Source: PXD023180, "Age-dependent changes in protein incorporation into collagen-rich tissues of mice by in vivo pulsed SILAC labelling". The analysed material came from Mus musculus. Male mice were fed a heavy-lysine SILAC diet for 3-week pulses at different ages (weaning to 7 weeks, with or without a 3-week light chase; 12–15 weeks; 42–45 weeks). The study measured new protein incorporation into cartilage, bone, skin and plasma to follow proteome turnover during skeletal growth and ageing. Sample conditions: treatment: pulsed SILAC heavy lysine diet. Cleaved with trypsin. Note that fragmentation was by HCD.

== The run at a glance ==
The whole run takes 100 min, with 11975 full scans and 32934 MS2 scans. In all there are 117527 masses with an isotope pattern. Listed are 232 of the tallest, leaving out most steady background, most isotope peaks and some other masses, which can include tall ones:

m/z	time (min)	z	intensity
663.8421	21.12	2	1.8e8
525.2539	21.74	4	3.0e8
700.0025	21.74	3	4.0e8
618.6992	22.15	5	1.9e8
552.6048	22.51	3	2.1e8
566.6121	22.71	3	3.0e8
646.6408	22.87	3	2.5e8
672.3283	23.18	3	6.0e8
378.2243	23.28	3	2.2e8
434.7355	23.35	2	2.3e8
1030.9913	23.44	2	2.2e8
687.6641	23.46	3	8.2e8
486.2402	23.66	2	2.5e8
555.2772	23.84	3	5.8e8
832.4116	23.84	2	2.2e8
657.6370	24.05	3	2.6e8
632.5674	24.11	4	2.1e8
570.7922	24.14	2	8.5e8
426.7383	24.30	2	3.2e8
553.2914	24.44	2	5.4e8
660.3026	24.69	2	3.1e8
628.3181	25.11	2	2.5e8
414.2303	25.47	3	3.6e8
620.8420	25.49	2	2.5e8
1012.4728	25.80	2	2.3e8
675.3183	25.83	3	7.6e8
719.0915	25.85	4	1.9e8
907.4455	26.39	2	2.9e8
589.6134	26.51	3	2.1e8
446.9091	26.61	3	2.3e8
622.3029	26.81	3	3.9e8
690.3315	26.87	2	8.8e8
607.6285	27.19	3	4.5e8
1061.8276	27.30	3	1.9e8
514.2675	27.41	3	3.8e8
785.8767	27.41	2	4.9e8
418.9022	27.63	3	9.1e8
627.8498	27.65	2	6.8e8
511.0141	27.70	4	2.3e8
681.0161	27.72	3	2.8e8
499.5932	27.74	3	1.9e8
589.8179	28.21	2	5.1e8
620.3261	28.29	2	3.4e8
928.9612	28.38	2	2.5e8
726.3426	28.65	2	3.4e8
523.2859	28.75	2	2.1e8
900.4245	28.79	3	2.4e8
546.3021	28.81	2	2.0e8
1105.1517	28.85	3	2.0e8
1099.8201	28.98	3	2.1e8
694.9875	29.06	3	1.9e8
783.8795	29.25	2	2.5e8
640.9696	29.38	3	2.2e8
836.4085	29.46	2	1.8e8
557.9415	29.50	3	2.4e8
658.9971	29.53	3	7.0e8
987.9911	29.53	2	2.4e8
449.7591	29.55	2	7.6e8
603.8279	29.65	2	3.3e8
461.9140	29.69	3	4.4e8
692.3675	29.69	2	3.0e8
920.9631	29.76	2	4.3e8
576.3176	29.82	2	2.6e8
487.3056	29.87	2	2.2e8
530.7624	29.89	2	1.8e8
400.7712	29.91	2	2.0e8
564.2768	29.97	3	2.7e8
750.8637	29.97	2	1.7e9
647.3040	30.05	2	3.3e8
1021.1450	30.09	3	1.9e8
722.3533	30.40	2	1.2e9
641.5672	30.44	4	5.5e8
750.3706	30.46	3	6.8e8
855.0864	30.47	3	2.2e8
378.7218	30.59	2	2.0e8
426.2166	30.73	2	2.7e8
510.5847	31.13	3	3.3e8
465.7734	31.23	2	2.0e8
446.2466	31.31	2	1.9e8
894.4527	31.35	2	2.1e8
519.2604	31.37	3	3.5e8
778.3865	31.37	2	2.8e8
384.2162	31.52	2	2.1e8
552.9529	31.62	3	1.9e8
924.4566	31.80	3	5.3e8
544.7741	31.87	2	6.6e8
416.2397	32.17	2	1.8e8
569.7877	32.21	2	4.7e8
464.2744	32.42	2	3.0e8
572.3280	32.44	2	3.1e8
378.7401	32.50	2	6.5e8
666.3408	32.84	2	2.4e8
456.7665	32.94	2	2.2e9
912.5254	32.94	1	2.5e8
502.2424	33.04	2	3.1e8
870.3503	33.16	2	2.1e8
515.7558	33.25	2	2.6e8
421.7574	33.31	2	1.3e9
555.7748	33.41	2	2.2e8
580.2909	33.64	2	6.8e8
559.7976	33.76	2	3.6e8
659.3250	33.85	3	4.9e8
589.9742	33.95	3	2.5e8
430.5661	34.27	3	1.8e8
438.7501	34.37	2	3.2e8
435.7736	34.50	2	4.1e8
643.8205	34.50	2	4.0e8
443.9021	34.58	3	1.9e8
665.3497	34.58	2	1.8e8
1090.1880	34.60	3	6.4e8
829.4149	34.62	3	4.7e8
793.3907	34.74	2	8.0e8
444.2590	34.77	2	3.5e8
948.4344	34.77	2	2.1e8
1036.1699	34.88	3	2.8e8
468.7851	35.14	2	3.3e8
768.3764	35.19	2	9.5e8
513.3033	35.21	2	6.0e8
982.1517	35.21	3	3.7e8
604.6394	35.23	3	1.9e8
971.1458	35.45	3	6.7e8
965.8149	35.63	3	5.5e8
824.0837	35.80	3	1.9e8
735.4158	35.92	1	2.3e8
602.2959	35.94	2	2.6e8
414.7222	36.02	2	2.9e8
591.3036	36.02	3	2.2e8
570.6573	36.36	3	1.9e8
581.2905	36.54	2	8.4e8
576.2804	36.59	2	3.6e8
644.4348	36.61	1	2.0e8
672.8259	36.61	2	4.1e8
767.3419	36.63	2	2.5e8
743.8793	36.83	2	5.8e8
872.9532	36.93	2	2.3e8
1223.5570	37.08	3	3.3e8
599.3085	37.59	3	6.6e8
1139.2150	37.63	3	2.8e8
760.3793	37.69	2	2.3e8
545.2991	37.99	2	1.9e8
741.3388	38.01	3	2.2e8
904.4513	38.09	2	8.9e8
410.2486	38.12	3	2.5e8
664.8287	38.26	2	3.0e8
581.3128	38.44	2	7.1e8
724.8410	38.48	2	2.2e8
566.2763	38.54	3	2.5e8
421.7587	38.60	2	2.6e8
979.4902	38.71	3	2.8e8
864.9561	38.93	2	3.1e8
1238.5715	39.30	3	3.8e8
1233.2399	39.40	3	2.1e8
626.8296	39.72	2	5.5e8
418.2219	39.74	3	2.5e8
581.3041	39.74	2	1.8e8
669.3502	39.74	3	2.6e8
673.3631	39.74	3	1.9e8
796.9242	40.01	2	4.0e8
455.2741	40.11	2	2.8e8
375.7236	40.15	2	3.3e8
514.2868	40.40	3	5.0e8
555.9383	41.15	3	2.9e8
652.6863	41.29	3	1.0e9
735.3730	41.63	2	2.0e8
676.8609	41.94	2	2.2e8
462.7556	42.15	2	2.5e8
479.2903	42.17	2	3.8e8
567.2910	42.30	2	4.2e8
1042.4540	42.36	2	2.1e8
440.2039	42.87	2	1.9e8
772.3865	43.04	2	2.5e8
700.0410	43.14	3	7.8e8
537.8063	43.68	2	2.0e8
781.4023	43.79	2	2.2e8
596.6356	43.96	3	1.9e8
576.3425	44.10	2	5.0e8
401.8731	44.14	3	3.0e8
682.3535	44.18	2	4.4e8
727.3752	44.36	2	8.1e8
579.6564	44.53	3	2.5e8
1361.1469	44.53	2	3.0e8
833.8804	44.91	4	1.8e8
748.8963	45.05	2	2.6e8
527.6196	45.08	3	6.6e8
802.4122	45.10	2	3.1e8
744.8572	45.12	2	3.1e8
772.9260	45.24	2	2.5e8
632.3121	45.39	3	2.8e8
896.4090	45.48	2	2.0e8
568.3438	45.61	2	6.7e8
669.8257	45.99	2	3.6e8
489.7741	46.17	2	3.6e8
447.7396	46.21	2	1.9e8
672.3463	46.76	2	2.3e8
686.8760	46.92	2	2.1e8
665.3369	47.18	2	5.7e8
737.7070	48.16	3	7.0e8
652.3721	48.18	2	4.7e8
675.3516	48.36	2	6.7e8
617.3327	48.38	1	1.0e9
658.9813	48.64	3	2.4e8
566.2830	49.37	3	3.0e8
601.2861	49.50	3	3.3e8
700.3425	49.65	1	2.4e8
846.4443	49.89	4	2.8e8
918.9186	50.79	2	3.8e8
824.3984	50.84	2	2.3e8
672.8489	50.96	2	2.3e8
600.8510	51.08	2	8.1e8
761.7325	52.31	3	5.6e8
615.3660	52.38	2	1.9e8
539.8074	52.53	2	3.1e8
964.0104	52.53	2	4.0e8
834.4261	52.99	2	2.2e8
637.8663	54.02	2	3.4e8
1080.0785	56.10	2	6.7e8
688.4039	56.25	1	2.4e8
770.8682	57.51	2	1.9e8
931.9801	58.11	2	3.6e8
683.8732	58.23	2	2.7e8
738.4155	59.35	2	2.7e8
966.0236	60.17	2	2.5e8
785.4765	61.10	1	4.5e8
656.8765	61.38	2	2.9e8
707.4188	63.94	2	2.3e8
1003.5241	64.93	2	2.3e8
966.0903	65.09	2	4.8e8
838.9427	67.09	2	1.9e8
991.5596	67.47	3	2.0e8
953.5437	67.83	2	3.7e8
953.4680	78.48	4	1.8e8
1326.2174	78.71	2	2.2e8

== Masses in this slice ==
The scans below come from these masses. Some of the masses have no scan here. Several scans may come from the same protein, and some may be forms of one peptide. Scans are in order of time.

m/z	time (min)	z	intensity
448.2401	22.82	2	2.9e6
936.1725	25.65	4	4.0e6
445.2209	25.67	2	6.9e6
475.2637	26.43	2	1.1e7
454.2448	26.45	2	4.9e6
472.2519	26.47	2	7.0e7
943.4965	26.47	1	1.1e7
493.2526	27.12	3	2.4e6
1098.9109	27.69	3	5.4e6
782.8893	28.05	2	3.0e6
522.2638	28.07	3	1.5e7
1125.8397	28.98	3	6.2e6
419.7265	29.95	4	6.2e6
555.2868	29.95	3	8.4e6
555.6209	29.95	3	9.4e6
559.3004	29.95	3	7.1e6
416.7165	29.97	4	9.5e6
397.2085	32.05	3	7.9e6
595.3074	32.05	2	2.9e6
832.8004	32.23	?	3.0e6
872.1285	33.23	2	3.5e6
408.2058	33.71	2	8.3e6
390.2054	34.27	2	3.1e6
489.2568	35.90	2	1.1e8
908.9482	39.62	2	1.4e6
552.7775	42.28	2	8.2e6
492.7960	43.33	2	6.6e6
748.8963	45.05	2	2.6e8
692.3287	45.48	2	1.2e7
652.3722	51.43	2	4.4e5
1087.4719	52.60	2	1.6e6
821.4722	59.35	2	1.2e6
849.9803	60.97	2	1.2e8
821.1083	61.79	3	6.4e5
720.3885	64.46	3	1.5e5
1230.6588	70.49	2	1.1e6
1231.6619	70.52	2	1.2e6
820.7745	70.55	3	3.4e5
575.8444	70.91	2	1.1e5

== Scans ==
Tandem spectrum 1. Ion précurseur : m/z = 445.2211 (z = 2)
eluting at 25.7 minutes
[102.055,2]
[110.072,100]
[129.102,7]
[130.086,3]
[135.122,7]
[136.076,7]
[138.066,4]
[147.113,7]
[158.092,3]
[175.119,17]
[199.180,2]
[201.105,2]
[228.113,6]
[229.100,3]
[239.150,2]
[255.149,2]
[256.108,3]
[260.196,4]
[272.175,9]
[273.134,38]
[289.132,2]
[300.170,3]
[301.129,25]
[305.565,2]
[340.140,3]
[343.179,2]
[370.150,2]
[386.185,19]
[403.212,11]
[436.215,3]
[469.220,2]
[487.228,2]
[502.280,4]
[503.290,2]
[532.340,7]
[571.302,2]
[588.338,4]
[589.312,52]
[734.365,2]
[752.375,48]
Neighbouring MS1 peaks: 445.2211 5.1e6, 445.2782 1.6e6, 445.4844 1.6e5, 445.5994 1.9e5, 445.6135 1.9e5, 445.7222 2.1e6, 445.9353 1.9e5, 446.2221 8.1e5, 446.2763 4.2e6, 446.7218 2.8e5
Candidates, best first: {"HYSVPMR": "99%"}
From: Proteoglycan 4 (Prg4, Q9JM99)
What each peak is:
ion	m/z
y1	175.119
y3	403.212
y4	502.280
y5	589.312
y6	752.375
b2	301.129
b4	487.228
y1-17	158.092
y2-17	289.132
y3-17	386.185
y5-18	571.302
y6-18	734.365
b3-18	370.150
b4-18	469.220
a2	273.134
precursor-18^2	436.215
int. PM-28	201.105
int. PM	229.100
Imm-H	110.072
Imm-Y	136.076

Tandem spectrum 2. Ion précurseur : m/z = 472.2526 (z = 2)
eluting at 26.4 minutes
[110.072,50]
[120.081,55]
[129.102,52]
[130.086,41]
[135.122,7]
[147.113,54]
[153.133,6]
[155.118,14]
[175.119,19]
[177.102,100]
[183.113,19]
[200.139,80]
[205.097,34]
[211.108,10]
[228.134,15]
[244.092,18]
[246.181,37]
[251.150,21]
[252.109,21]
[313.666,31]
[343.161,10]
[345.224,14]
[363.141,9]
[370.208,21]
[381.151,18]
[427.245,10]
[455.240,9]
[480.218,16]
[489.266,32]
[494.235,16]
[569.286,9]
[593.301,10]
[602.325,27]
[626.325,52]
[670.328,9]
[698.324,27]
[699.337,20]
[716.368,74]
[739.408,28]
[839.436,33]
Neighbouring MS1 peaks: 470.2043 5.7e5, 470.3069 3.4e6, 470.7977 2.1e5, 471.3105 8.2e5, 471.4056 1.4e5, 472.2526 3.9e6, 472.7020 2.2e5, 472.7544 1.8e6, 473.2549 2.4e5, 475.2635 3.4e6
Candidates, best first: {"GFLHNEVK": "99%"}
From: Proteoglycan 4 (Prg4, Q9JM99)
What each peak is:
ion	m/z
y1	147.113
y2	246.181
y4	489.266
y5	626.325
y5^2	313.666
y6	739.408
y6^2	370.208
b2	205.097
b4	455.240
b5	569.286
b6	698.324
y1-18	129.102
y1-17	130.086
a2	177.102
a4	427.245
a6	670.328
int. NE	244.092
int. LH	251.150
int. HN	252.109
int. NEV	343.161
int. HNE-18	363.141
int. HNE	381.151
int. HNEV	480.218
int. LHNE	494.235
Imm-H	110.072
Imm-F	120.081

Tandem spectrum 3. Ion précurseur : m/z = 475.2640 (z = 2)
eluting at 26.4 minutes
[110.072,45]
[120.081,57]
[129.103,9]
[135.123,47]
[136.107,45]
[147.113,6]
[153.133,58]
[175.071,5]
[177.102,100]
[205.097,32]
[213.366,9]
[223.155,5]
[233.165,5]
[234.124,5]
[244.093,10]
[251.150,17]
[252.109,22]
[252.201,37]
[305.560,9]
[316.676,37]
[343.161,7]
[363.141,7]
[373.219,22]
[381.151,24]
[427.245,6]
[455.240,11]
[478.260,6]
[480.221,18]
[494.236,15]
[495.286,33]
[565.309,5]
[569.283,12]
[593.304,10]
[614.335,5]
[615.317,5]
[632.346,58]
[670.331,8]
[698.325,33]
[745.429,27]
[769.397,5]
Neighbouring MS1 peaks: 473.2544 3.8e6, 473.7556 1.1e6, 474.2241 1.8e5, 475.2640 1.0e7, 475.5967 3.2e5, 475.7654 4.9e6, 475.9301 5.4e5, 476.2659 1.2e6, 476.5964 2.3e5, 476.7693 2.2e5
Against scan 2, the neutral mass is about 6.02 Da heavier. Recurring here: scan 2's b2, b4, b5 and b6. Moved by the same mass, divided by the ion's charge: that scan's y1 to 153.133, y2 to 252.201, y4 to 495.286, y5 to 632.346, y5^2 to 316.676.
Candidates, best first: {"GFLHNEVK[Label:13C(6)]": "99%"}
From: Proteoglycan 4 (Prg4, Q9JM99)
What each peak is:
ion	m/z
y1	153.133
y2	252.201
y4	495.286
y5	632.346
y5^2	316.676
y6	745.429
y6^2	373.219
b2	205.097
b4	455.240
b5	569.283
b6	698.325
y1-18	135.123
y1-17	136.107
y4-17	478.260
y5-18	614.335
y5-17	615.317
a2	177.102
a4	427.245
a6	670.331
int. LH-28	223.155
int. NE	244.093
int. LH	251.150
int. HN	252.109
int. NEV	343.161
int. HNE-18	363.141
int. HNE	381.151
int. HNEV	480.221
int. LHNE	494.236
Imm-H	110.072
Imm-F	120.081

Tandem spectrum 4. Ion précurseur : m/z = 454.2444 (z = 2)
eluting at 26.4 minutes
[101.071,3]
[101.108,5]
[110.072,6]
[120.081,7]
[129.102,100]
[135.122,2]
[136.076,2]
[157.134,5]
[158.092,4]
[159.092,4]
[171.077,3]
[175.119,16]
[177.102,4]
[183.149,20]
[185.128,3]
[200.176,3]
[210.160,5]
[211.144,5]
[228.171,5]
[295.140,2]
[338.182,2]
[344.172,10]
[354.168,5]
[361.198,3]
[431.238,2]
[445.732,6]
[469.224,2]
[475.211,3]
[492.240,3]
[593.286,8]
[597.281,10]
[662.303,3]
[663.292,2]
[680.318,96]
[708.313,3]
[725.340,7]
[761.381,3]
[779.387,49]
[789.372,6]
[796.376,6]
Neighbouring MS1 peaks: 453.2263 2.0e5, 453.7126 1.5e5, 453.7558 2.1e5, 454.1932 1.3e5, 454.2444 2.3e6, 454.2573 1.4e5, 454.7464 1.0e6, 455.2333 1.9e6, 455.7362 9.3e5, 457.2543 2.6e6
Candidates, best first: {"KVSTMWR": "99%"}
From: Proteoglycan 4 (Prg4, Q9JM99)
What each peak is:
ion	m/z
y1	175.119
y2	361.198
y3	492.240
y4	593.286
y5	680.318
y6	779.387
b2	228.171
y1-17	158.092
y2-17	344.172
y3-17	475.211
y5-18	662.303
y5-17	663.292
y6-18	761.381
b2-18	210.160
b2-17	211.144
a1	101.108
a2	200.176
precursor-17^2	445.732
Imm-W	159.092

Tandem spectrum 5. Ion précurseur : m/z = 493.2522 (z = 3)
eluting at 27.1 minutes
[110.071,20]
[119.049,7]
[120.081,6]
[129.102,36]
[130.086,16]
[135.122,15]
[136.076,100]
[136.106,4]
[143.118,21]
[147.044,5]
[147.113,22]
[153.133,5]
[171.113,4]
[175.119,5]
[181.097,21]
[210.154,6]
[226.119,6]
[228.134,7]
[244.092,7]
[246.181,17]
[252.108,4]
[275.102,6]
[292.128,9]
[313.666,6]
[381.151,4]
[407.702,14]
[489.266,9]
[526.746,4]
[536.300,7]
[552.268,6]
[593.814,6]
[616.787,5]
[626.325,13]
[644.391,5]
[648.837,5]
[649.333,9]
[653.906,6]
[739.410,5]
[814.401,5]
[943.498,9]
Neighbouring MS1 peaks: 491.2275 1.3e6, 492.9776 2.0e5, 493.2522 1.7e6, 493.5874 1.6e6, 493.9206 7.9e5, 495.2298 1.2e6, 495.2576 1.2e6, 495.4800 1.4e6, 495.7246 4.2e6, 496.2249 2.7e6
Relative to scan 2, the neutral mass is about 534.24 Da heavier. The peaks in common include scan 2's y1, y2, y4, y5, y5^2 and y6.
Candidates, best first: {"YQDKGFLHNEVK": "99%"}
From: Proteoglycan 4 (Prg4, Q9JM99)
What each peak is:
ion	m/z
y1	147.113
y2	246.181
y4	489.266
y5	626.325
y5^2	313.666
y6	739.410
y8	943.498
y9^2	536.300
y10^2	593.814
b2	292.128
b9^2	552.268
b10^2	616.787
y1-18	129.102
y1-17	130.086
y11-18^2	648.837
y11-17^2	649.333
b2-17	275.102
int. QD	244.092
int. HN	252.108
int. HNE	381.151
Imm-H	110.071
Imm-F	120.081
Imm-Y	136.076

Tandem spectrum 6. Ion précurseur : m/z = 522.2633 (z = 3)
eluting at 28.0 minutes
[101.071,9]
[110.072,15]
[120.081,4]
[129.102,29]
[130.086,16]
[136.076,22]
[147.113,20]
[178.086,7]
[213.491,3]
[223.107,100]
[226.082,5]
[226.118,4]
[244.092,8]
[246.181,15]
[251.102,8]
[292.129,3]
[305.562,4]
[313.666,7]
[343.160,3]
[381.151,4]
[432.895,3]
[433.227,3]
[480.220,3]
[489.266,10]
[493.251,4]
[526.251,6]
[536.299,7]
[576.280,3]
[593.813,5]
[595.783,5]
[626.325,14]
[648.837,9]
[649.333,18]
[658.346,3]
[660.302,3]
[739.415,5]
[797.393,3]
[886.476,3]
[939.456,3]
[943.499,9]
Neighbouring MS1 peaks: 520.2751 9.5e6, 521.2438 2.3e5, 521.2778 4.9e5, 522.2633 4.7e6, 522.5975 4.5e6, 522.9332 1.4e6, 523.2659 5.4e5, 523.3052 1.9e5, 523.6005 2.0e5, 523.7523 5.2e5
Relative to scan 5, this peptide measures about 87.03 Da heavier. Recurring here: that scan's y2, y4, y5, y5^2, y6, y8, y9^2 and y10^2. Moved by the same mass, divided by the ion's charge: scan 5's b9^2 to 595.783 (b10^2 here), b10^2 to 660.302 (b11^2 here).
Candidates, best first: {"SYQDKGFLHNEVK": "99%"}
From: Proteoglycan 4 (Prg4, Q9JM99)
What each peak is:
ion	m/z
y1	147.113
y2	246.181
y4	489.266
y5	626.325
y5^2	313.666
y6	739.415
y7	886.476
y8	943.499
y9^2	536.299
y10^2	593.813
y12^3	493.251
b2	251.102
b8	939.456
b10^2	595.783
b11^2	660.302
y1-18	129.102
y1-17	130.086
y11-18^2	648.837
y11-17^2	649.333
a2	223.107
int. QD	244.092
int. YQ	292.129
int. NEV	343.160
int. HNE	381.151
int. HNEV	480.220
Imm-Q	101.071
Imm-H	110.072
Imm-F	120.081
Imm-Y	136.076

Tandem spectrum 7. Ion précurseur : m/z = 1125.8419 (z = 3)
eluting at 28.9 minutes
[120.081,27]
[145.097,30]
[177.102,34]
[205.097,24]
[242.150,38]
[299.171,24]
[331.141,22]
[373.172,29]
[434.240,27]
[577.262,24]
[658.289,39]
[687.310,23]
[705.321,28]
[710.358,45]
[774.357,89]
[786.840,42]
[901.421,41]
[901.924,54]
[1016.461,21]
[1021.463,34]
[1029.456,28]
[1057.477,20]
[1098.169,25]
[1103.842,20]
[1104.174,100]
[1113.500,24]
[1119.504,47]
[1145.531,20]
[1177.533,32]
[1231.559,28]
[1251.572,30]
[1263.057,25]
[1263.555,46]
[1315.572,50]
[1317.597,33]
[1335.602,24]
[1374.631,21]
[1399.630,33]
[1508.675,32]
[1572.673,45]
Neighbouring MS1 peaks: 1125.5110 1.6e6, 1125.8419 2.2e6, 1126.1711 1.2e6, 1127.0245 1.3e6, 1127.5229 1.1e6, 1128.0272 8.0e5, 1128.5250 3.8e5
Candidates, best first: none found

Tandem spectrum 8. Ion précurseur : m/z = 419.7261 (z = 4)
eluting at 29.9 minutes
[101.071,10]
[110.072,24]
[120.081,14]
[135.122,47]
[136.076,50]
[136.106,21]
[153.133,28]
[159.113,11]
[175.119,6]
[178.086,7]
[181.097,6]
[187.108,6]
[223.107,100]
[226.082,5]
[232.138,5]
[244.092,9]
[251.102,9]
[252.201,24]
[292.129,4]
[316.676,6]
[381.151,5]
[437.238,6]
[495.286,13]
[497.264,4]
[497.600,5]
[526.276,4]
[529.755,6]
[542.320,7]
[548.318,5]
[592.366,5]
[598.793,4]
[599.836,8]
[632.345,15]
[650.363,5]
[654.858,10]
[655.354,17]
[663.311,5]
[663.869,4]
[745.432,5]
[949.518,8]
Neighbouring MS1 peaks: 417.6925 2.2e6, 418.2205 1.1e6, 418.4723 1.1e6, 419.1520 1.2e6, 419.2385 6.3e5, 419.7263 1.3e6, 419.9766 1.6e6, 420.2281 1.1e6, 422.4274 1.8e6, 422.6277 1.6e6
Relative to scan 3, this peptide measures about 726.36 Da heavier. Recurring here: that scan's y1, y2, y4, y5, y5^2 and y6.
Candidates, best first: {"VSYQDK[Label:13C(6)]GFLHNEVK[Label:13C(6)]": "99%"}
From: Proteoglycan 4 (Prg4, Q9JM99)
What each peak is:
ion	m/z
y1	153.133
y2	252.201
y4	495.286
y5	632.345
y5^2	316.676
y6	745.432
y8	949.518
y9^2	542.320
y10^2	599.836
y11^2	663.869
y12^3	497.264
y13^3	526.276
b2	187.108
y1-18	135.122
y1-17	136.106
y11-18^2	654.858
y11-17^2	655.354
a2	159.113
int. SY-28	223.107
int. QD	244.092
int. SY	251.102
int. YQ	292.129
int. HNE	381.151
Imm-Q	101.071
Imm-H	110.072
Imm-F	120.081
Imm-Y	136.076
y12^3 M+1	497.600

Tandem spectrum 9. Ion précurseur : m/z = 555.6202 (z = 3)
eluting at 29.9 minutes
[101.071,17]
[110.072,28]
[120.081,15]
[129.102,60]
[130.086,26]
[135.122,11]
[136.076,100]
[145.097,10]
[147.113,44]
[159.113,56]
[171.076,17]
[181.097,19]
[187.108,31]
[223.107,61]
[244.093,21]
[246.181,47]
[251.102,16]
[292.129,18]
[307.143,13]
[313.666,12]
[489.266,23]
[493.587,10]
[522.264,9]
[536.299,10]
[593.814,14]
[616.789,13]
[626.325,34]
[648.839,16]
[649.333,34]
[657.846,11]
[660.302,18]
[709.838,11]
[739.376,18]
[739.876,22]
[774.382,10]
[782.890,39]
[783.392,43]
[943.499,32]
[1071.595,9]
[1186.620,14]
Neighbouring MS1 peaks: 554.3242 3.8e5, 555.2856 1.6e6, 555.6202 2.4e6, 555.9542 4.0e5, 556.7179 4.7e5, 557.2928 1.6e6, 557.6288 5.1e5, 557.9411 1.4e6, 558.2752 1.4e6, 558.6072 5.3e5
Candidates, best first: {"VSYQDKGFLHNEVK at M+1": "99%"}
From: Proteoglycan 4 (Prg4, Q9JM99)
What each peak is:
ion	m/z
y1	147.113
y2	246.181
y4	489.266
y5	626.325
y5^2	313.666
y8	943.499
y9	1071.595
y9^2	536.299
y10	1186.620
y10^2	593.814
y11^2	657.846
y12^2	739.376
y13^2	782.890
y13^3	522.264
b2	187.108
b12^2	709.838
y1-18	129.102
y1-17	130.086
y11-18^2	648.839
y11-17^2	649.333
y13-17^2	774.382
a2	159.113
int. SY-28	223.107
int. QD	244.093
int. SY	251.102
int. YQ	292.129
Imm-Q	101.071
Imm-H	110.072
Imm-F	120.081
Imm-Y	136.076
y12^2 M+1	739.876
y13^2 M+1	783.392

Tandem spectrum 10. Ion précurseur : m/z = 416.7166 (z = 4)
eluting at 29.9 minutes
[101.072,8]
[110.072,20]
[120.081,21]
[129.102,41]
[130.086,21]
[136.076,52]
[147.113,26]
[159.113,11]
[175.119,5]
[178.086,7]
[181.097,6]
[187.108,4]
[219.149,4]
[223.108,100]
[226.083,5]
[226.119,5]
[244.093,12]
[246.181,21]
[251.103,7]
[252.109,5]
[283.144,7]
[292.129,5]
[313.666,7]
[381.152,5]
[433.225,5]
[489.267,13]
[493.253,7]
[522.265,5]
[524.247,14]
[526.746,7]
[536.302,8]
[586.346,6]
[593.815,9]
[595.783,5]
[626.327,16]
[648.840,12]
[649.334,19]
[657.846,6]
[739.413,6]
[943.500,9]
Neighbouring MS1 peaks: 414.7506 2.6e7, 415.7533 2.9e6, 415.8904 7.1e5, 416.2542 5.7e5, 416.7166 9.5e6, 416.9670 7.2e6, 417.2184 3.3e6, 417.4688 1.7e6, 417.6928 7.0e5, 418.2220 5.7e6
Compared with scan 8, the neutral mass is about 12.04 Da lighter. Shared peaks include that scan's b2. Shifted by that mass, divided by the ion's charge: scan 8's y9^2 to 536.302, y10^2 to 593.815, y11^2 to 657.846, y12^3 to 493.253, y13^3 to 522.265.
Candidates, best first: {"VSYQDKGFLHNEVK": "99%"}
From: Proteoglycan 4 (Prg4, Q9JM99)
What each peak is:
ion	m/z
y1	147.113
y2	246.181
y4	489.267
y5	626.327
y5^2	313.666
y6	739.413
y8	943.500
y9^2	536.302
y10^2	593.815
y11^2	657.846
y12^3	493.253
y13^3	522.265
b2	187.108
y1-18	129.102
y1-17	130.086
y11-18^2	648.840
y11-17^2	649.334
a2	159.113
int. SY-28	223.108
int. QD	244.093
int. SY	251.103
int. HN	252.109
int. YQ	292.129
int. HNE	381.152
Imm-Q	101.072
Imm-H	110.072
Imm-F	120.081
Imm-Y	136.076

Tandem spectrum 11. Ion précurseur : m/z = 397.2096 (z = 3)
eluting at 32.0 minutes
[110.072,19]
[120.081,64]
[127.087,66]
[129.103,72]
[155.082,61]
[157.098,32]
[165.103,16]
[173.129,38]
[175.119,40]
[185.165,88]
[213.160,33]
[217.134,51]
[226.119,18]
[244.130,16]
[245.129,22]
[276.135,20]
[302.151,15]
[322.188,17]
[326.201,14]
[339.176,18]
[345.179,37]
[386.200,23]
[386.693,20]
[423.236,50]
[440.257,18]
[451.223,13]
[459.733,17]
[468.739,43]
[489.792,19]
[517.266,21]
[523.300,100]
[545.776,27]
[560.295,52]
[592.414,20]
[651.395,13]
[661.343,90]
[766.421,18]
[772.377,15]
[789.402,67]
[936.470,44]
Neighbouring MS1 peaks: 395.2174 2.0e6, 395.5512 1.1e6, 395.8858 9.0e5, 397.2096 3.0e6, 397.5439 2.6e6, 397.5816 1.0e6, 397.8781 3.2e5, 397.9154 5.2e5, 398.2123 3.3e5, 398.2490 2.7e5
Candidates, best first: {"VGPFQTHTFR": "99%"}
From: Proteoglycan 4 (Prg4, Q9JM99)
What each peak is:
ion	m/z
y1	175.119
y2	322.188
y3	423.236
y4	560.295
y5	661.343
y6	789.402
y7	936.470
y7^2	468.739
y8^2	517.266
y8^3	345.179
y9^2	545.776
b2	157.098
y6-17	772.377
y6-18^2	386.200
y6-17^2	386.693
y7-18^2	459.733
a2	129.103
int. GP-28	127.087
int. GP	155.082
int. PF-28	217.134
int. PF	245.129
int. FQ	276.135
int. GPF	302.151
Imm-H	110.072
Imm-F	120.081

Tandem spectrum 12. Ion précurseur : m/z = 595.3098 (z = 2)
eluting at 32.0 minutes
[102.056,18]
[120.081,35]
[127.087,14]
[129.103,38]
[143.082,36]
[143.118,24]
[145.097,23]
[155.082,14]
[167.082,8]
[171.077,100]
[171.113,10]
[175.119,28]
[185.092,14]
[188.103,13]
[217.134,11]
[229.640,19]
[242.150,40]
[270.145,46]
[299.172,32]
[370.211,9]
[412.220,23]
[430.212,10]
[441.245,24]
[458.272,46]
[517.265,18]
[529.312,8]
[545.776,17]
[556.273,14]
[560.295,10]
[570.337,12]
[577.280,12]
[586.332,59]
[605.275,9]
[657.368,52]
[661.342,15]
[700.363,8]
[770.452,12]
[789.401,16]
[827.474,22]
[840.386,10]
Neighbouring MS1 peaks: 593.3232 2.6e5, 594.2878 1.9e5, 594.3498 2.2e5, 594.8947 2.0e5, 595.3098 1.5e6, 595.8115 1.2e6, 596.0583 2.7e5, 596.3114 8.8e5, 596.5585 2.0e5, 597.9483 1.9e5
The same neutral mass as scan 11, at another charge and at about the same time. Recurring here: scan 11's y1, y4, y5, y6, y8^2 and y9^2.
Candidates, best first: {"VGPFQTHTFR": "95%"}
From: Proteoglycan 4 (Prg4, Q9JM99)
What each peak is:
ion	m/z
y1	175.119
y4	560.295
y5	661.342
y6	789.401
y8^2	517.265
y9^2	545.776
a2	129.103
Imm-F	120.081

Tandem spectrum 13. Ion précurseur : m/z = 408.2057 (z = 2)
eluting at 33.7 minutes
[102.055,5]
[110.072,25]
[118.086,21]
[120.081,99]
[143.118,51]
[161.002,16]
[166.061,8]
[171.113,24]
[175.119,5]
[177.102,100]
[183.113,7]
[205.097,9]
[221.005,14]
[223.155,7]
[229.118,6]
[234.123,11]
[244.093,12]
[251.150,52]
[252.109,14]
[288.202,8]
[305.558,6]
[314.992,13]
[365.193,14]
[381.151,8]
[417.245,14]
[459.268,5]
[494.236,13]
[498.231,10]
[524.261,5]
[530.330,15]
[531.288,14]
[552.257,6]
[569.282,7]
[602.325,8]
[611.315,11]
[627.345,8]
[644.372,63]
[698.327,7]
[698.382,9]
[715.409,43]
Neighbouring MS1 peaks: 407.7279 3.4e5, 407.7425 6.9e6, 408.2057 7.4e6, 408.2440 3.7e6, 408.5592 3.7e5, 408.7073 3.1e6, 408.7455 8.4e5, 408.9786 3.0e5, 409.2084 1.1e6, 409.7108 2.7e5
Compared with scan 2, this peptide measures about 128.09 Da lighter. Shared peaks include scan 2's b2, b5 and b6. Moved by the same mass: scan 2's y2 to 118.086 (y1 here), y5 to 498.231 (y4 here), y6 to 611.315 (y5 here).
Candidates, best first: {"GFLHNEV": "65%"}
From: Proteoglycan 4 (Prg4, Q9JM99), if the peptide is right
What each peak is:
ion	m/z
y1	118.086
y4	498.231
y5	611.315
b2	205.097
b5	569.282
b6	698.327
y2-18	229.118
b5-17	552.257
a2	177.102
int. LHN	365.193
int. HNE	381.151
int. LHNE	494.236
Imm-E	102.055
Imm-H	110.072
Imm-F	120.081

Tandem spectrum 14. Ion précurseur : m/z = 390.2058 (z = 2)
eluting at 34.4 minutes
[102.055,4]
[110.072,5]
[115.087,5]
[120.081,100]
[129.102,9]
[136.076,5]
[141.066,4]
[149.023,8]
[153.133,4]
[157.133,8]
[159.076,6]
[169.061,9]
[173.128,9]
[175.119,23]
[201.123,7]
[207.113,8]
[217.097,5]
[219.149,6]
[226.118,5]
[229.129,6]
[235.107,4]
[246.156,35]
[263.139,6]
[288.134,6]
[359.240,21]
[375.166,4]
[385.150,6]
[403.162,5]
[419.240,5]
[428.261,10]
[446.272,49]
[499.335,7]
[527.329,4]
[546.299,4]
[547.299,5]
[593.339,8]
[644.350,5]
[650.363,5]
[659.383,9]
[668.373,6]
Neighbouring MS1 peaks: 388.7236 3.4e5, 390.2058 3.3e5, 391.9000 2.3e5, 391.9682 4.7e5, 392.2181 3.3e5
Candidates, best first: {"EGFSLAR": "99%"}
From: Proprotein convertase subtilisin/kexin type 6 (Pcsk6, F6XJP7)
What each peak is:
ion	m/z
y1	175.119
y2	246.156
y3	359.240
y4	446.272
y5	593.339
y6	650.363
y2-17	229.129
y4-18	428.261
b2-18	169.061
b4-18	403.162
a1	102.055
a2	159.076
int. SL-28	173.128
int. SL	201.123
int. FS-28	207.113
int. FS-18	217.097
int. FS	235.107
Imm-F	120.081
Looks chimeric with: RLGTVPQFPR [z=3] - y3 419.240, b5 527.329, y4 547.299, y5 644.350

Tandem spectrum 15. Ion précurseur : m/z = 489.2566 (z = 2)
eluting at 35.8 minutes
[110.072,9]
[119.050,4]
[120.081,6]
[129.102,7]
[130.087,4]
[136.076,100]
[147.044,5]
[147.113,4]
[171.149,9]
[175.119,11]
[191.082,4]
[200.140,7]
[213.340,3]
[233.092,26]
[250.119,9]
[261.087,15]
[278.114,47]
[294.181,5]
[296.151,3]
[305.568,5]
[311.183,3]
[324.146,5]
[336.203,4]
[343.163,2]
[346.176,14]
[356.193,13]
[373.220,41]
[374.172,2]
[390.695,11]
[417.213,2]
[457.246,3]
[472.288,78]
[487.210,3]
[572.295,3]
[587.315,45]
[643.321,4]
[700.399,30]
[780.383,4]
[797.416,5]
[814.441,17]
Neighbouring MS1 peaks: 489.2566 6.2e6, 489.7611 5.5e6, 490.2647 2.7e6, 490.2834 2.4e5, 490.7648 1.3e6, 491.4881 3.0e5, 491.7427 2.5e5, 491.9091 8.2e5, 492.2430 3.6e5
Candidates, best first: {"YNIDVPTR": "99%"}
From: Proteoglycan 4 (Prg4, Q9JM99)
What each peak is:
ion	m/z
y1	175.119
y3	373.220
y4	472.288
y5	587.315
y6	700.399
y7	814.441
b2	278.114
y3-17	356.193
y7-17	797.416
b2-17	261.087
b3-17	374.172
a2	250.119
int. NID	343.163
Imm-Y	136.076

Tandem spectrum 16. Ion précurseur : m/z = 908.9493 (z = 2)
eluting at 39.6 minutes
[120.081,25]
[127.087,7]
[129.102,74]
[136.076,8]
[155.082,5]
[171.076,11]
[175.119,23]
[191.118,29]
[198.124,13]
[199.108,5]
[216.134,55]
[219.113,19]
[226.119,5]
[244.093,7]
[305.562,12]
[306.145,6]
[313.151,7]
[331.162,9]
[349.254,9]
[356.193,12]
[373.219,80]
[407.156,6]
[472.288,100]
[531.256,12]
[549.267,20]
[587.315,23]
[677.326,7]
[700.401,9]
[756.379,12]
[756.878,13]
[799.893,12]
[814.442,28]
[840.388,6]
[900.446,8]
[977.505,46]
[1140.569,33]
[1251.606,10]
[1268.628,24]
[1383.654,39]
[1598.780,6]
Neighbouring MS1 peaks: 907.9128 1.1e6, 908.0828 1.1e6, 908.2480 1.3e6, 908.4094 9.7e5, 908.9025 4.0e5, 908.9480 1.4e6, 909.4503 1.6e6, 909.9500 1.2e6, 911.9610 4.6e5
Relative to scan 15, this peptide measures about 839.39 Da heavier. Shared peaks include scan 15's y1, y3, y4, y5, y6 and y7.
Candidates, best first: {"AFSKDQYYNIDVPTR": "99%"}
From: Proteoglycan 4 (Prg4, Q9JM99)
What each peak is:
ion	m/z
y1	175.119
y3	373.219
y4	472.288
y5	587.315
y6	700.401
y7	814.442
y8	977.505
y9	1140.569
y10	1268.628
y11	1383.654
y12^2	756.379
y13	1598.780
y13^2	799.893
b2	219.113
b3	306.145
b5	549.267
b6	677.326
b7	840.388
y3-17	356.193
y10-17	1251.606
b5-18	531.256
a2	191.118
int. SK-18	198.124
int. PT	199.108
int. SK	216.134
int. DQ	244.093
int. SKD-18	313.151
int. SKD	331.162
int. DQY	407.156
Imm-F	120.081
Imm-Y	136.076
y12^2 M+1	756.878

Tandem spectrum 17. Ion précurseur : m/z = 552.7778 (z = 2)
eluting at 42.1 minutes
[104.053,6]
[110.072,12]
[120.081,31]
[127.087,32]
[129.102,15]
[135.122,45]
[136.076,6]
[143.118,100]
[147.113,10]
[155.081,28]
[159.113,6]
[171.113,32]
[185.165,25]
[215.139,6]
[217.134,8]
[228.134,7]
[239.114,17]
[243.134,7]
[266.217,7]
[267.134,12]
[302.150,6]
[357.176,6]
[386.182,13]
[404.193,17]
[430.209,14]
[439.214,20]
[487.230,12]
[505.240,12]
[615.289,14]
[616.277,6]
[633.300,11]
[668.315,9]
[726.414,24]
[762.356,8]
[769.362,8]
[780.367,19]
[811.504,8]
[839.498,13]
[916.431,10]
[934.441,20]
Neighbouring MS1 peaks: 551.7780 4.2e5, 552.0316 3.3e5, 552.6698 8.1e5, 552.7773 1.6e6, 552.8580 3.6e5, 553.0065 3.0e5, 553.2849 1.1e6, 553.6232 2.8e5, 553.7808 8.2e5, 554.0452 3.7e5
Candidates, best first: {"AVGPFQTHTF": "99%"}
From: Proteoglycan 4 (Prg4, Q9JM99)
What each peak is:
ion	m/z
y2	267.134
y3	404.193
y4	505.240
y5	633.300
y6	780.367
y7^2	439.214
y8	934.441
b2	171.113
b3	228.134
y3-18	386.182
y4-18	487.230
y5-18	615.289
y5-17	616.277
y6-18	762.356
y7-18^2	430.209
y8-18	916.431
a2	143.118
int. GP-28	127.087
int. GP	155.081
int. TH	239.114
int. GPF	302.150
Imm-H	110.072
Imm-F	120.081

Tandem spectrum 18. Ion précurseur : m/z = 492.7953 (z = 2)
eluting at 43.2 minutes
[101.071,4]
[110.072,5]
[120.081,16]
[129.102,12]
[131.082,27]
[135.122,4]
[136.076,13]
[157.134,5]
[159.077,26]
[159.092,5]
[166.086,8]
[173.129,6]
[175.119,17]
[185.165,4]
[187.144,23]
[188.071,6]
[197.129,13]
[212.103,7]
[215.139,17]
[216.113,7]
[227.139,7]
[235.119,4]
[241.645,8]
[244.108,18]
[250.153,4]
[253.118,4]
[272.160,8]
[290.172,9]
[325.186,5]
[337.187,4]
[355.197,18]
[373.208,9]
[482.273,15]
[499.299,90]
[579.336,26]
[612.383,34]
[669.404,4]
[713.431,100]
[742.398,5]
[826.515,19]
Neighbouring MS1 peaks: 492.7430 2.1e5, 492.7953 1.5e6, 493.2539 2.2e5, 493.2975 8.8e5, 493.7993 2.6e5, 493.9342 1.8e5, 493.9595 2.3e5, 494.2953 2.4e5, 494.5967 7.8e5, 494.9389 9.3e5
Candidates, best first: {"SAITLPNIR": "99%"}
From: Proteoglycan 4 (Prg4, Q9JM99)
What each peak is:
ion	m/z
y1	175.119
y4	499.299
y4^2	250.153
y5	612.383
y6	713.431
y7	826.515
b2	159.077
b3	272.160
b4	373.208
y4-17	482.273
b4-18	355.197
a2	131.082
int. IT-28	187.144
int. IT-18	197.129
int. PN	212.103
int. IT	215.139
int. LPN	325.186

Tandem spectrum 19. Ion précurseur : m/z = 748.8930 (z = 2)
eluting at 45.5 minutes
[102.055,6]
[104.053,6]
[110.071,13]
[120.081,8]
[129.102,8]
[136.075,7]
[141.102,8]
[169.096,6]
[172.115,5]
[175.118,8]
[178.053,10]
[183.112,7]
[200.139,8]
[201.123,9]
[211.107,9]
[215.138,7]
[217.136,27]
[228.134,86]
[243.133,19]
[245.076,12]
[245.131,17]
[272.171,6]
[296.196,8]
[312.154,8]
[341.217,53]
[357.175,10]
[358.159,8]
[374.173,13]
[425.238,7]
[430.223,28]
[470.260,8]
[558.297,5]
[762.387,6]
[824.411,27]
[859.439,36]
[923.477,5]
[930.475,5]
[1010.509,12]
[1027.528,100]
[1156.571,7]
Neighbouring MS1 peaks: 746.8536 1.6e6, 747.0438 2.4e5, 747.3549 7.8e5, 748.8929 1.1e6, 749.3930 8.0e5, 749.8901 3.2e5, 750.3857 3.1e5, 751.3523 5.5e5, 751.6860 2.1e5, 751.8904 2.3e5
Candidates, best first: {"MLELSVPEQEPPK": "90%"}
From: Proprotein convertase subtilisin/kexin type 6 (Pcsk6, F6XJP7)
What each peak is:
ion	m/z
y3	341.217
y4	470.260
y7	824.411
y8	923.477
y9	1010.509
b2	245.131
b3	374.173
y1-18	129.102
a2	217.136
int. LS-18	183.112
int. LS	201.123
int. LE-28	215.138
int. LE	243.133
Imm-E	102.055
Imm-M	104.053

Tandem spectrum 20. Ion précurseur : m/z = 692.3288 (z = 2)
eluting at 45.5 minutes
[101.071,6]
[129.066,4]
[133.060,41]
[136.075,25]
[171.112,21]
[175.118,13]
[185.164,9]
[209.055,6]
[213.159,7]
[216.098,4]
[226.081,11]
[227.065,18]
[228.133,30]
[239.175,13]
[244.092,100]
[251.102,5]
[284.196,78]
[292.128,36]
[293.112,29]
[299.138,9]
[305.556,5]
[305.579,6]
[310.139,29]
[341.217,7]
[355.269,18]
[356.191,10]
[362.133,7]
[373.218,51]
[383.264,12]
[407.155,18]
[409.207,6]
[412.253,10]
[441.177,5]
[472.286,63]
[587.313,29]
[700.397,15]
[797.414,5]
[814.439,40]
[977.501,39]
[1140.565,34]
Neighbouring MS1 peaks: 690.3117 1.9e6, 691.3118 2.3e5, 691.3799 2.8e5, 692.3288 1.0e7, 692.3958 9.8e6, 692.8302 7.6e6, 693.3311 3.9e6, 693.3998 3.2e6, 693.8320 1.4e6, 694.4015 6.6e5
Compared with scan 15, the neutral mass is about 406.14 Da heavier. The peaks in common include that scan's y1, y3, y4, y5, y6 and y7.
Candidates, best first: {"DQYYNIDVPTR": "99%"}
From: Proteoglycan 4 (Prg4, Q9JM99)
What each peak is:
ion	m/z
y1	175.118
y3	373.218
y4	472.286
y5	587.313
y6	700.397
y7	814.439
y8	977.501
y9	1140.565
b2	244.092
b3	407.155
y3-17	356.191
y7-17	797.414
b2-18	226.081
b2-17	227.065
a2	216.098
int. NI	228.133
int. QY	292.128
int. YYN	441.177
Imm-Q	101.071
Imm-Y	136.075

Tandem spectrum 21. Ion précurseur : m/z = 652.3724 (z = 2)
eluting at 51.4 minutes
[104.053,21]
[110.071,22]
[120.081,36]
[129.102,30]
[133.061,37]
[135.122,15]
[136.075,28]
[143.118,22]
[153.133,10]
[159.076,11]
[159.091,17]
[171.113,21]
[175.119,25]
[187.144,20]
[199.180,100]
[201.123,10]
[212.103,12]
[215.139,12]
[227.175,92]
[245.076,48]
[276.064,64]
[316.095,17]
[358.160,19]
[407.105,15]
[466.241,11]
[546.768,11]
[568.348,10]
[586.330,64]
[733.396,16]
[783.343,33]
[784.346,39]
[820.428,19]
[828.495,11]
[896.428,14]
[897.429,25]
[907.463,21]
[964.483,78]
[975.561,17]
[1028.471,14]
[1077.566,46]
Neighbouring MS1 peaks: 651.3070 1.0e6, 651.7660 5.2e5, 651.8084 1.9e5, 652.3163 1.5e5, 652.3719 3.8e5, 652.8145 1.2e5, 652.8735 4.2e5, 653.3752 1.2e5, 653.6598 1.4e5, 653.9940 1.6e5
Candidates, best first: {"ILIGSSFPLSGGR": "99%"}
From: Protein-arginine deiminase type-2 (Padi2, Q08642)
What each peak is:
ion	m/z
y1	175.119
y6	586.330
y7	733.396
y8	820.428
y9	907.463
y10	964.483
y11	1077.566
b2	227.175
a2	199.180
int. IG-28	143.118
int. IG	171.113
int. LS	201.123
Imm-F	120.081

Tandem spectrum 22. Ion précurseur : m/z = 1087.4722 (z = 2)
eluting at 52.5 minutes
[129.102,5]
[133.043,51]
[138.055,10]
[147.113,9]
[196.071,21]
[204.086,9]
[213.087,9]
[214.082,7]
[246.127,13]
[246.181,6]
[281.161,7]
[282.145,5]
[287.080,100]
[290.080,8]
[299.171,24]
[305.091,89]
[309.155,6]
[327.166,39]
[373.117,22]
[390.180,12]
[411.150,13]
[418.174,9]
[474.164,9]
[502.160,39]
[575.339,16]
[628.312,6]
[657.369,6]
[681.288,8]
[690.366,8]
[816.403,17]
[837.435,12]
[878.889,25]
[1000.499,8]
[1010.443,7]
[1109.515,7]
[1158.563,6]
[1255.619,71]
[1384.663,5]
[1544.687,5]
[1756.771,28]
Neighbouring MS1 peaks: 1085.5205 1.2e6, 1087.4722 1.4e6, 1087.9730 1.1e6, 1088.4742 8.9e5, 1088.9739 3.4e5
Candidates, best first: {"GSC[Carbamidomethyl]IPDC[Carbamidomethyl]EPGTYFDSELVK": "99%"}
From: Proprotein convertase subtilisin/kexin type 6 (Pcsk6, F6XJP7)
What each peak is:
ion	m/z
y1	147.113
y2	246.181
y5	575.339
y6	690.366
y7	837.435
y8	1000.499
y10	1158.563
y11	1255.619
y11^2	628.312
y12	1384.663
y13	1544.687
y15	1756.771
y15^2	878.889
b3	305.091
b4	418.174
y1-18	129.102
b3-18	287.080
a4	390.180
int. PD	213.087
int. C[Carbamidomethyl]E	290.080
int. PDC[Carbamidomethyl]	373.117
int. PDC[Carbamidomethyl]E	502.160
int. PGTYFD	681.288
Imm-C(cam)	133.043

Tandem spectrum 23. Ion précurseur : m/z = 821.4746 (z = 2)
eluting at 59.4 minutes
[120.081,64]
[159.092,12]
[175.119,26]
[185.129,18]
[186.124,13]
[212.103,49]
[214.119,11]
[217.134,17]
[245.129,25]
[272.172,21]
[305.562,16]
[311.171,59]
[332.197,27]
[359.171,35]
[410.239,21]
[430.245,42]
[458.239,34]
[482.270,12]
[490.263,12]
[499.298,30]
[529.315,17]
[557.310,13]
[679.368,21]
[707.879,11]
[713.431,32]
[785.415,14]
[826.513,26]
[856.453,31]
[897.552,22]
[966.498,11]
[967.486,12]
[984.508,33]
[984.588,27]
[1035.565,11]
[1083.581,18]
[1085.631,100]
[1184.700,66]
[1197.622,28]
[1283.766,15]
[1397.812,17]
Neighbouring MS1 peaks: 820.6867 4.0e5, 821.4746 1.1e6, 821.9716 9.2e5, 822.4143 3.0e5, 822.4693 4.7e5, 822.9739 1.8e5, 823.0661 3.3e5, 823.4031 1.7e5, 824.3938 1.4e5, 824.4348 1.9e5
Compared with scan 18, this peptide measures about 657.36 Da heavier. Shared peaks include that scan's y1, y4, y6 and y7.
Candidates, best first: {"FPNVVTSAITLPNIR": "90%"}
From: Proteoglycan 4 (Prg4, Q9JM99)
What each peak is:
ion	m/z
y1	175.119
y4	499.298
y6	713.431
y7	826.513
y8	897.552
y9	984.588
y10	1085.631
y11	1184.700
y12	1283.766
y13	1397.812
b2	245.129
b3	359.171
b4	458.239
b5	557.310
y4-17	482.270
a2	217.134
a4	430.245
a5	529.315
int. AI	185.129
int. NV-28	186.124
int. PN	212.103
int. NV	214.119
int. PNV	311.171
int. PNVV	410.239
Imm-F	120.081

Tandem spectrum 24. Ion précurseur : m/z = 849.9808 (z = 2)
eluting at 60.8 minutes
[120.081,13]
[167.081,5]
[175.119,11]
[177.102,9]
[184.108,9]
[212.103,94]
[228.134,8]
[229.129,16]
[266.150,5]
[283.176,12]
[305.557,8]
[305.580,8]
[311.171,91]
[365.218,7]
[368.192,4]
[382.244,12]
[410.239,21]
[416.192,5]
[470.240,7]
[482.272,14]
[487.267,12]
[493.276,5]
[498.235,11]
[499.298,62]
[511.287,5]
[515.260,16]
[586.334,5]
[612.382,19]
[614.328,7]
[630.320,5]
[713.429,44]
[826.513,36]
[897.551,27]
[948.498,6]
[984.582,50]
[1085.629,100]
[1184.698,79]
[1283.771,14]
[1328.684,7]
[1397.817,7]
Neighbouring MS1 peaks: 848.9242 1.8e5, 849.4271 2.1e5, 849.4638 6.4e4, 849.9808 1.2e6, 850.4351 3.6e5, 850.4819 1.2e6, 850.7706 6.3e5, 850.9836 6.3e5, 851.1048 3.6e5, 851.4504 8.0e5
Compared with scan 23, the neutral mass is about 57.01 Da heavier. Shared peaks include scan 23's y6, y7, y8, y9, y10, y11, y12 and y13. Moved by the same mass: that scan's b3 to 416.192 (b4 here), b4 to 515.260 (b5 here), b5 to 614.328 (b6 here).
Candidates, best first: {"GFPNVVTSAITLPNIR": "99%"}
From: Proteoglycan 4 (Prg4, Q9JM99)
What each peak is:
ion	m/z
y1	175.119
y4	499.298
y5	612.382
y6	713.429
y7	826.513
y8	897.551
y9	984.582
y10	1085.629
y11	1184.698
y12	1283.771
y13	1397.817
b4	416.192
b5	515.260
b6	614.328
y4-17	482.272
b5-17	498.235
a2	177.102
a5	487.267
a6	586.334
int. PN-28	184.108
int. PN	212.103
int. NI	228.134
int. PNV	311.171
int. PNVV	410.239
int. PNVVT	511.287
Imm-F	120.081

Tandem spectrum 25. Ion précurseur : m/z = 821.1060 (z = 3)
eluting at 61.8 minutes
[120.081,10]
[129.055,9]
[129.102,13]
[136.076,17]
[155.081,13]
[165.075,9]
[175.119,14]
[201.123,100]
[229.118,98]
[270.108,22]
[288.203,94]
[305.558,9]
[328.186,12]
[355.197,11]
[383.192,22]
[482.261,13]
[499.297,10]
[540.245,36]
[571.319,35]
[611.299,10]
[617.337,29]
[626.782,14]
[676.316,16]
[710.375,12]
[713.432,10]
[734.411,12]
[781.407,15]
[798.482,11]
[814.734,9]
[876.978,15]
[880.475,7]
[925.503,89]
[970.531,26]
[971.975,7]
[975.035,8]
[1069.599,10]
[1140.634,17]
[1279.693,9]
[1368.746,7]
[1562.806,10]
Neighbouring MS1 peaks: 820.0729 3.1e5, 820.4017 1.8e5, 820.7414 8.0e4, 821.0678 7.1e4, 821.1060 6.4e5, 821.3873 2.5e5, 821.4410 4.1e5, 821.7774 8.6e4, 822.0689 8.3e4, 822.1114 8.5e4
Candidates, best first: {"VSTMWRGFPN[Deamidated]VVTSAITLPNIR at M+1": "45%"}
From: Proteoglycan 4 (Prg4, Q9JM99), if the peptide is right
What each peak is:
ion	m/z
y1	175.119
y2	288.203
y4	499.297
y6	713.432
Imm-F	120.081

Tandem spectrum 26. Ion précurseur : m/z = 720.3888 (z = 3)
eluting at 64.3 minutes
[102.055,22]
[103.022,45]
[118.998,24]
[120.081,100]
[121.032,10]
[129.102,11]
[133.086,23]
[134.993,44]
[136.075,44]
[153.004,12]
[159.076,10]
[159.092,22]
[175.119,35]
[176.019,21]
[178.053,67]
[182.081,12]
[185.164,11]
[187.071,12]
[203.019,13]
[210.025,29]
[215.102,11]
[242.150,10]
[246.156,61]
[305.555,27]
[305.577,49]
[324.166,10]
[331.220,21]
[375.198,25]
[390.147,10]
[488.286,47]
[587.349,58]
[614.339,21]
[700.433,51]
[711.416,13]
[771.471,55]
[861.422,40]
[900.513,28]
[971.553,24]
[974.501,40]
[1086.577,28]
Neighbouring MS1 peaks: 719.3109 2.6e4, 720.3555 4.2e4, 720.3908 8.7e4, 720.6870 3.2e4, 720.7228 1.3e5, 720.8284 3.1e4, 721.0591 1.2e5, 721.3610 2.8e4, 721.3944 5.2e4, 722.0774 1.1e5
Candidates, best first: {"VSHLYGFGLVDAEALVLEAR": "99%"}
From: Proprotein convertase subtilisin/kexin type 6 (Pcsk6, F6XJP7)
What each peak is:
ion	m/z
y1	175.119
y2	246.156
y3	375.198
y4	488.286
y5	587.349
y6	700.433
y7	771.471
y8	900.513
y9	971.553
y10	1086.577
b3	324.166
b8	861.422
b9	974.501
int. DA-28	159.076
int. DA	187.071
int. VD	215.102
Imm-E	102.055
Imm-F	120.081
Imm-Y	136.075

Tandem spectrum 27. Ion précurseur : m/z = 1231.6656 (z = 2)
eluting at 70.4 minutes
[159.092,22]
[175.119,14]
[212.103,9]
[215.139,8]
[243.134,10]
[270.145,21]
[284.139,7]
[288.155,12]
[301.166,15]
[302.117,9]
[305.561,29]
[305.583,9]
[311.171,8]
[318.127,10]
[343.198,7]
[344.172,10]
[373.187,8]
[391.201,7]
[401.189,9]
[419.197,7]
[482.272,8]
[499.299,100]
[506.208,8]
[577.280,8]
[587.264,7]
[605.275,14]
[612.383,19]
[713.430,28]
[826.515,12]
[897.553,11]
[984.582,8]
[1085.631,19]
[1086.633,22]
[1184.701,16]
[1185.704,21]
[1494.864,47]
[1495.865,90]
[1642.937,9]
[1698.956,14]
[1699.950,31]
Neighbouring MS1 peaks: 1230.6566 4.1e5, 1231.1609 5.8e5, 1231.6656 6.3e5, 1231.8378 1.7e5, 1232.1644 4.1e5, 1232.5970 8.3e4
Candidates, best first: {"VSTMWRGFPNVVTSAITLPNIR at M+3": "98%"}
From: Proteoglycan 4 (Prg4, Q9JM99)
What each peak is:
ion	m/z
y1	175.119
y4	499.299
y5	612.383
y6	713.430
y7	826.515
y8	897.553
y9	984.582
y10	1085.631
y11	1184.701
y14	1494.864
y16	1698.956
b3	288.155
b4	419.197
b5	605.275
y4-17	482.272
b3-18	270.145
b4-18	401.189
b5-18	587.264
a4	391.201
a5	577.280
int. PN	212.103
int. IT	215.139
int. PNV	311.171
int. MW	318.127
int. STMW	506.208
Imm-W	159.092
y10 M+1	1086.633
y11 M+1	1185.704
y14 M+1	1495.865
y16 M+1	1699.950

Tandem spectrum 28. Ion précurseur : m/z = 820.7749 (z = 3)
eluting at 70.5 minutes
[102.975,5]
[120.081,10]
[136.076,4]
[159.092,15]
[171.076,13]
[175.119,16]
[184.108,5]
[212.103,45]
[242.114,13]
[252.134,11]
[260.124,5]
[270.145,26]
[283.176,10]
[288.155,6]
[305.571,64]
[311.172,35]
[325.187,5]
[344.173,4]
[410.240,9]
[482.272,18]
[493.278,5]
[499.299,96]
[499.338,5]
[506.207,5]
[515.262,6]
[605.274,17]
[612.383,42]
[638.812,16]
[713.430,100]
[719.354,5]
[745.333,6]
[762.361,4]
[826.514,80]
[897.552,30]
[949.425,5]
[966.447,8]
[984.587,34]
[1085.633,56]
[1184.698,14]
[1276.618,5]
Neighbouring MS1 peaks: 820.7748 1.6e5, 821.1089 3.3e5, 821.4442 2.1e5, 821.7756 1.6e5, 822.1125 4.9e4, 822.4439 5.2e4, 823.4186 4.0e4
Compared with scan 24, this peptide measures about 761.36 Da heavier. The peaks in common include that scan's y4, y5, y6, y7, y8, y9, y10 and y11. Shifted by that mass: scan 24's b5 to 1276.618 (b11 here).
Candidates, best first: {"VSTMWR[Deamidated]GFPNVVTSAITLPNIR": "90%"}
From: Proteoglycan 4 (Prg4, Q9JM99)
What each peak is:
ion	m/z
y1	175.119
y4	499.299
y5	612.383
y6	713.430
y7	826.514
y8	897.552
y9	984.587
y10	1085.633
y11	1184.698
b3	288.155
b5	605.274
b6	762.361
b8	966.447
b11	1276.618
b11^2	638.812
y4-17	482.272
b3-18	270.145
b6-17	745.333
b8-17	949.425
int. PN-28	184.108
int. PN	212.103
int. TSA-18	242.114
int. TSA	260.124
int. PNV	311.172
int. LPN	325.187
int. WR[Deamidated]	344.173
int. PNVV	410.240
int. STMW	506.207
Imm-F	120.081
Imm-W	159.092

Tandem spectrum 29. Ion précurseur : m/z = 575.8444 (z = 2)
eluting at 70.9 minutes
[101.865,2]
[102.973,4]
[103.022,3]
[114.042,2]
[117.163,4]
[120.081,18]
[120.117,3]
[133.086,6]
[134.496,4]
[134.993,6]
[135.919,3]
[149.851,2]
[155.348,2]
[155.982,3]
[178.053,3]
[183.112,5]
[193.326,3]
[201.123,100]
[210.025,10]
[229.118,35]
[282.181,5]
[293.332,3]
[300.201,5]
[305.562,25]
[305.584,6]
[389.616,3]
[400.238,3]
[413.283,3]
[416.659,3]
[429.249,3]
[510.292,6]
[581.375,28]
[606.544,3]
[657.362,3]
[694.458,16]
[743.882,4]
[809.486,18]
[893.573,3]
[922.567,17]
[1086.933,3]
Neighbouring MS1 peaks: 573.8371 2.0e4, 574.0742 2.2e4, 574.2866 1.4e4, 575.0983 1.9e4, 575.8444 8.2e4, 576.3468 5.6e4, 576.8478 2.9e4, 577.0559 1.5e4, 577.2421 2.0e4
Candidates, best first: {"DIIDLPALFK[Label:13C(6)]": "99%"}
From: Protein-arginine deiminase type-2 (Padi2, Q08642)
What each peak is:
ion	m/z
y2	300.201
y3	413.283
y5	581.375
y6	694.458
y7	809.486
y8	922.567
b2	229.118
a2	201.123
int. LPA	282.181
int. PALF	429.249
Imm-F	120.081

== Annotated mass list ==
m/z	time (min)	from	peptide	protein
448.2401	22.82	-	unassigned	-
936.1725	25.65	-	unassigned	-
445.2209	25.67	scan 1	HYSVPMR	Prg4
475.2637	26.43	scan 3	GFLHNEVK[Label:13C(6)]	Prg4
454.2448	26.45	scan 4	KVSTMWR	Prg4
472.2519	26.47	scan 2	GFLHNEVK	Prg4
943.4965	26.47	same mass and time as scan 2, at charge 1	GFLHNEVK	Prg4
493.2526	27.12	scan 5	YQDKGFLHNEVK	Prg4
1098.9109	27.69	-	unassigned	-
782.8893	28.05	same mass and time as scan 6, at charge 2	SYQDKGFLHNEVK	Prg4
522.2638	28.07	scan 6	SYQDKGFLHNEVK	Prg4
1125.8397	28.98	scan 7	unassigned	-
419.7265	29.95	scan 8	VSYQDK[Label:13C(6)]GFLHNEVK[Label:13C(6)]	Prg4
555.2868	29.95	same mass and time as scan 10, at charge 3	VSYQDKGFLHNEVK	Prg4
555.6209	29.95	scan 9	VSYQDKGFLHNEVK at M+1	Prg4
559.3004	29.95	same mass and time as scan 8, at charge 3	VSYQDK[Label:13C(6)]GFLHNEVK[Label:13C(6)]	Prg4
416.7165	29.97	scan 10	VSYQDKGFLHNEVK	Prg4
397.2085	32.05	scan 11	VGPFQTHTFR	Prg4
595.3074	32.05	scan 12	VGPFQTHTFR	Prg4
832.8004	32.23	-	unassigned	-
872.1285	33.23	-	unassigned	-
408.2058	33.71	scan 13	GFLHNEV (uncertain)	Prg4, if the peptide is right
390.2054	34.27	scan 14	EGFSLAR	Pcsk6
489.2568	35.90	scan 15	YNIDVPTR	Prg4
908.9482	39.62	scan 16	AFSKDQYYNIDVPTR	Prg4
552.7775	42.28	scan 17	AVGPFQTHTF	Prg4
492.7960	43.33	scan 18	SAITLPNIR	Prg4
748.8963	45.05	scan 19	MLELSVPEQEPPK	Pcsk6
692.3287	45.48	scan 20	DQYYNIDVPTR	Prg4
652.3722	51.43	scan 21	ILIGSSFPLSGGR	Padi2
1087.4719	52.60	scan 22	GSC[Carbamidomethyl]IPDC[Carbamidomethyl]EPGTYFDSELVK	Pcsk6
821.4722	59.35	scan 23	FPNVVTSAITLPNIR	Prg4
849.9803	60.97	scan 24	GFPNVVTSAITLPNIR	Prg4
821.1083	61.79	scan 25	VSTMWRGFPN[Deamidated]VVTSAITLPNIR at M+1 (only a guess)	Prg4, if the peptide is right
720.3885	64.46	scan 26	VSHLYGFGLVDAEALVLEAR	Pcsk6
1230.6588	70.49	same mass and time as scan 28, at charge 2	VSTMWR[Deamidated]GFPNVVTSAITLPNIR	Prg4
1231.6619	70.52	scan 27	VSTMWRGFPNVVTSAITLPNIR at M+3	Prg4
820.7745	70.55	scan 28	VSTMWR[Deamidated]GFPNVVTSAITLPNIR	Prg4
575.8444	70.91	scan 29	DIIDLPALFK[Label:13C(6)]	Padi2

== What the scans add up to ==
- Scans 1, 2, 3, 4, 5, 6, 8, 9, 10, 11, 12, 15, 16, 17, 18, 20, 23, 24, 27 and 28: 15 peptides of Proteoglycan 4 (Prg4, Q9JM99). These scans cover residues 956-966, 968-1010 and 1019-1033 of its 1054 residues. Scans 13 and 25 may belong here too.
- Scans 14, 19, 22 and 26: 4 peptides of Proprotein convertase subtilisin/kexin type 6 (Pcsk6, F6XJP7). These scans cover residues 462-481, 639-651 and 809-834 of its 959 residues.
- Scans 21 and 29: 2 peptides of Protein-arginine deiminase type-2 (Padi2, Q08642). These scans cover residues 437-449 and 573-582 of its 673 residues.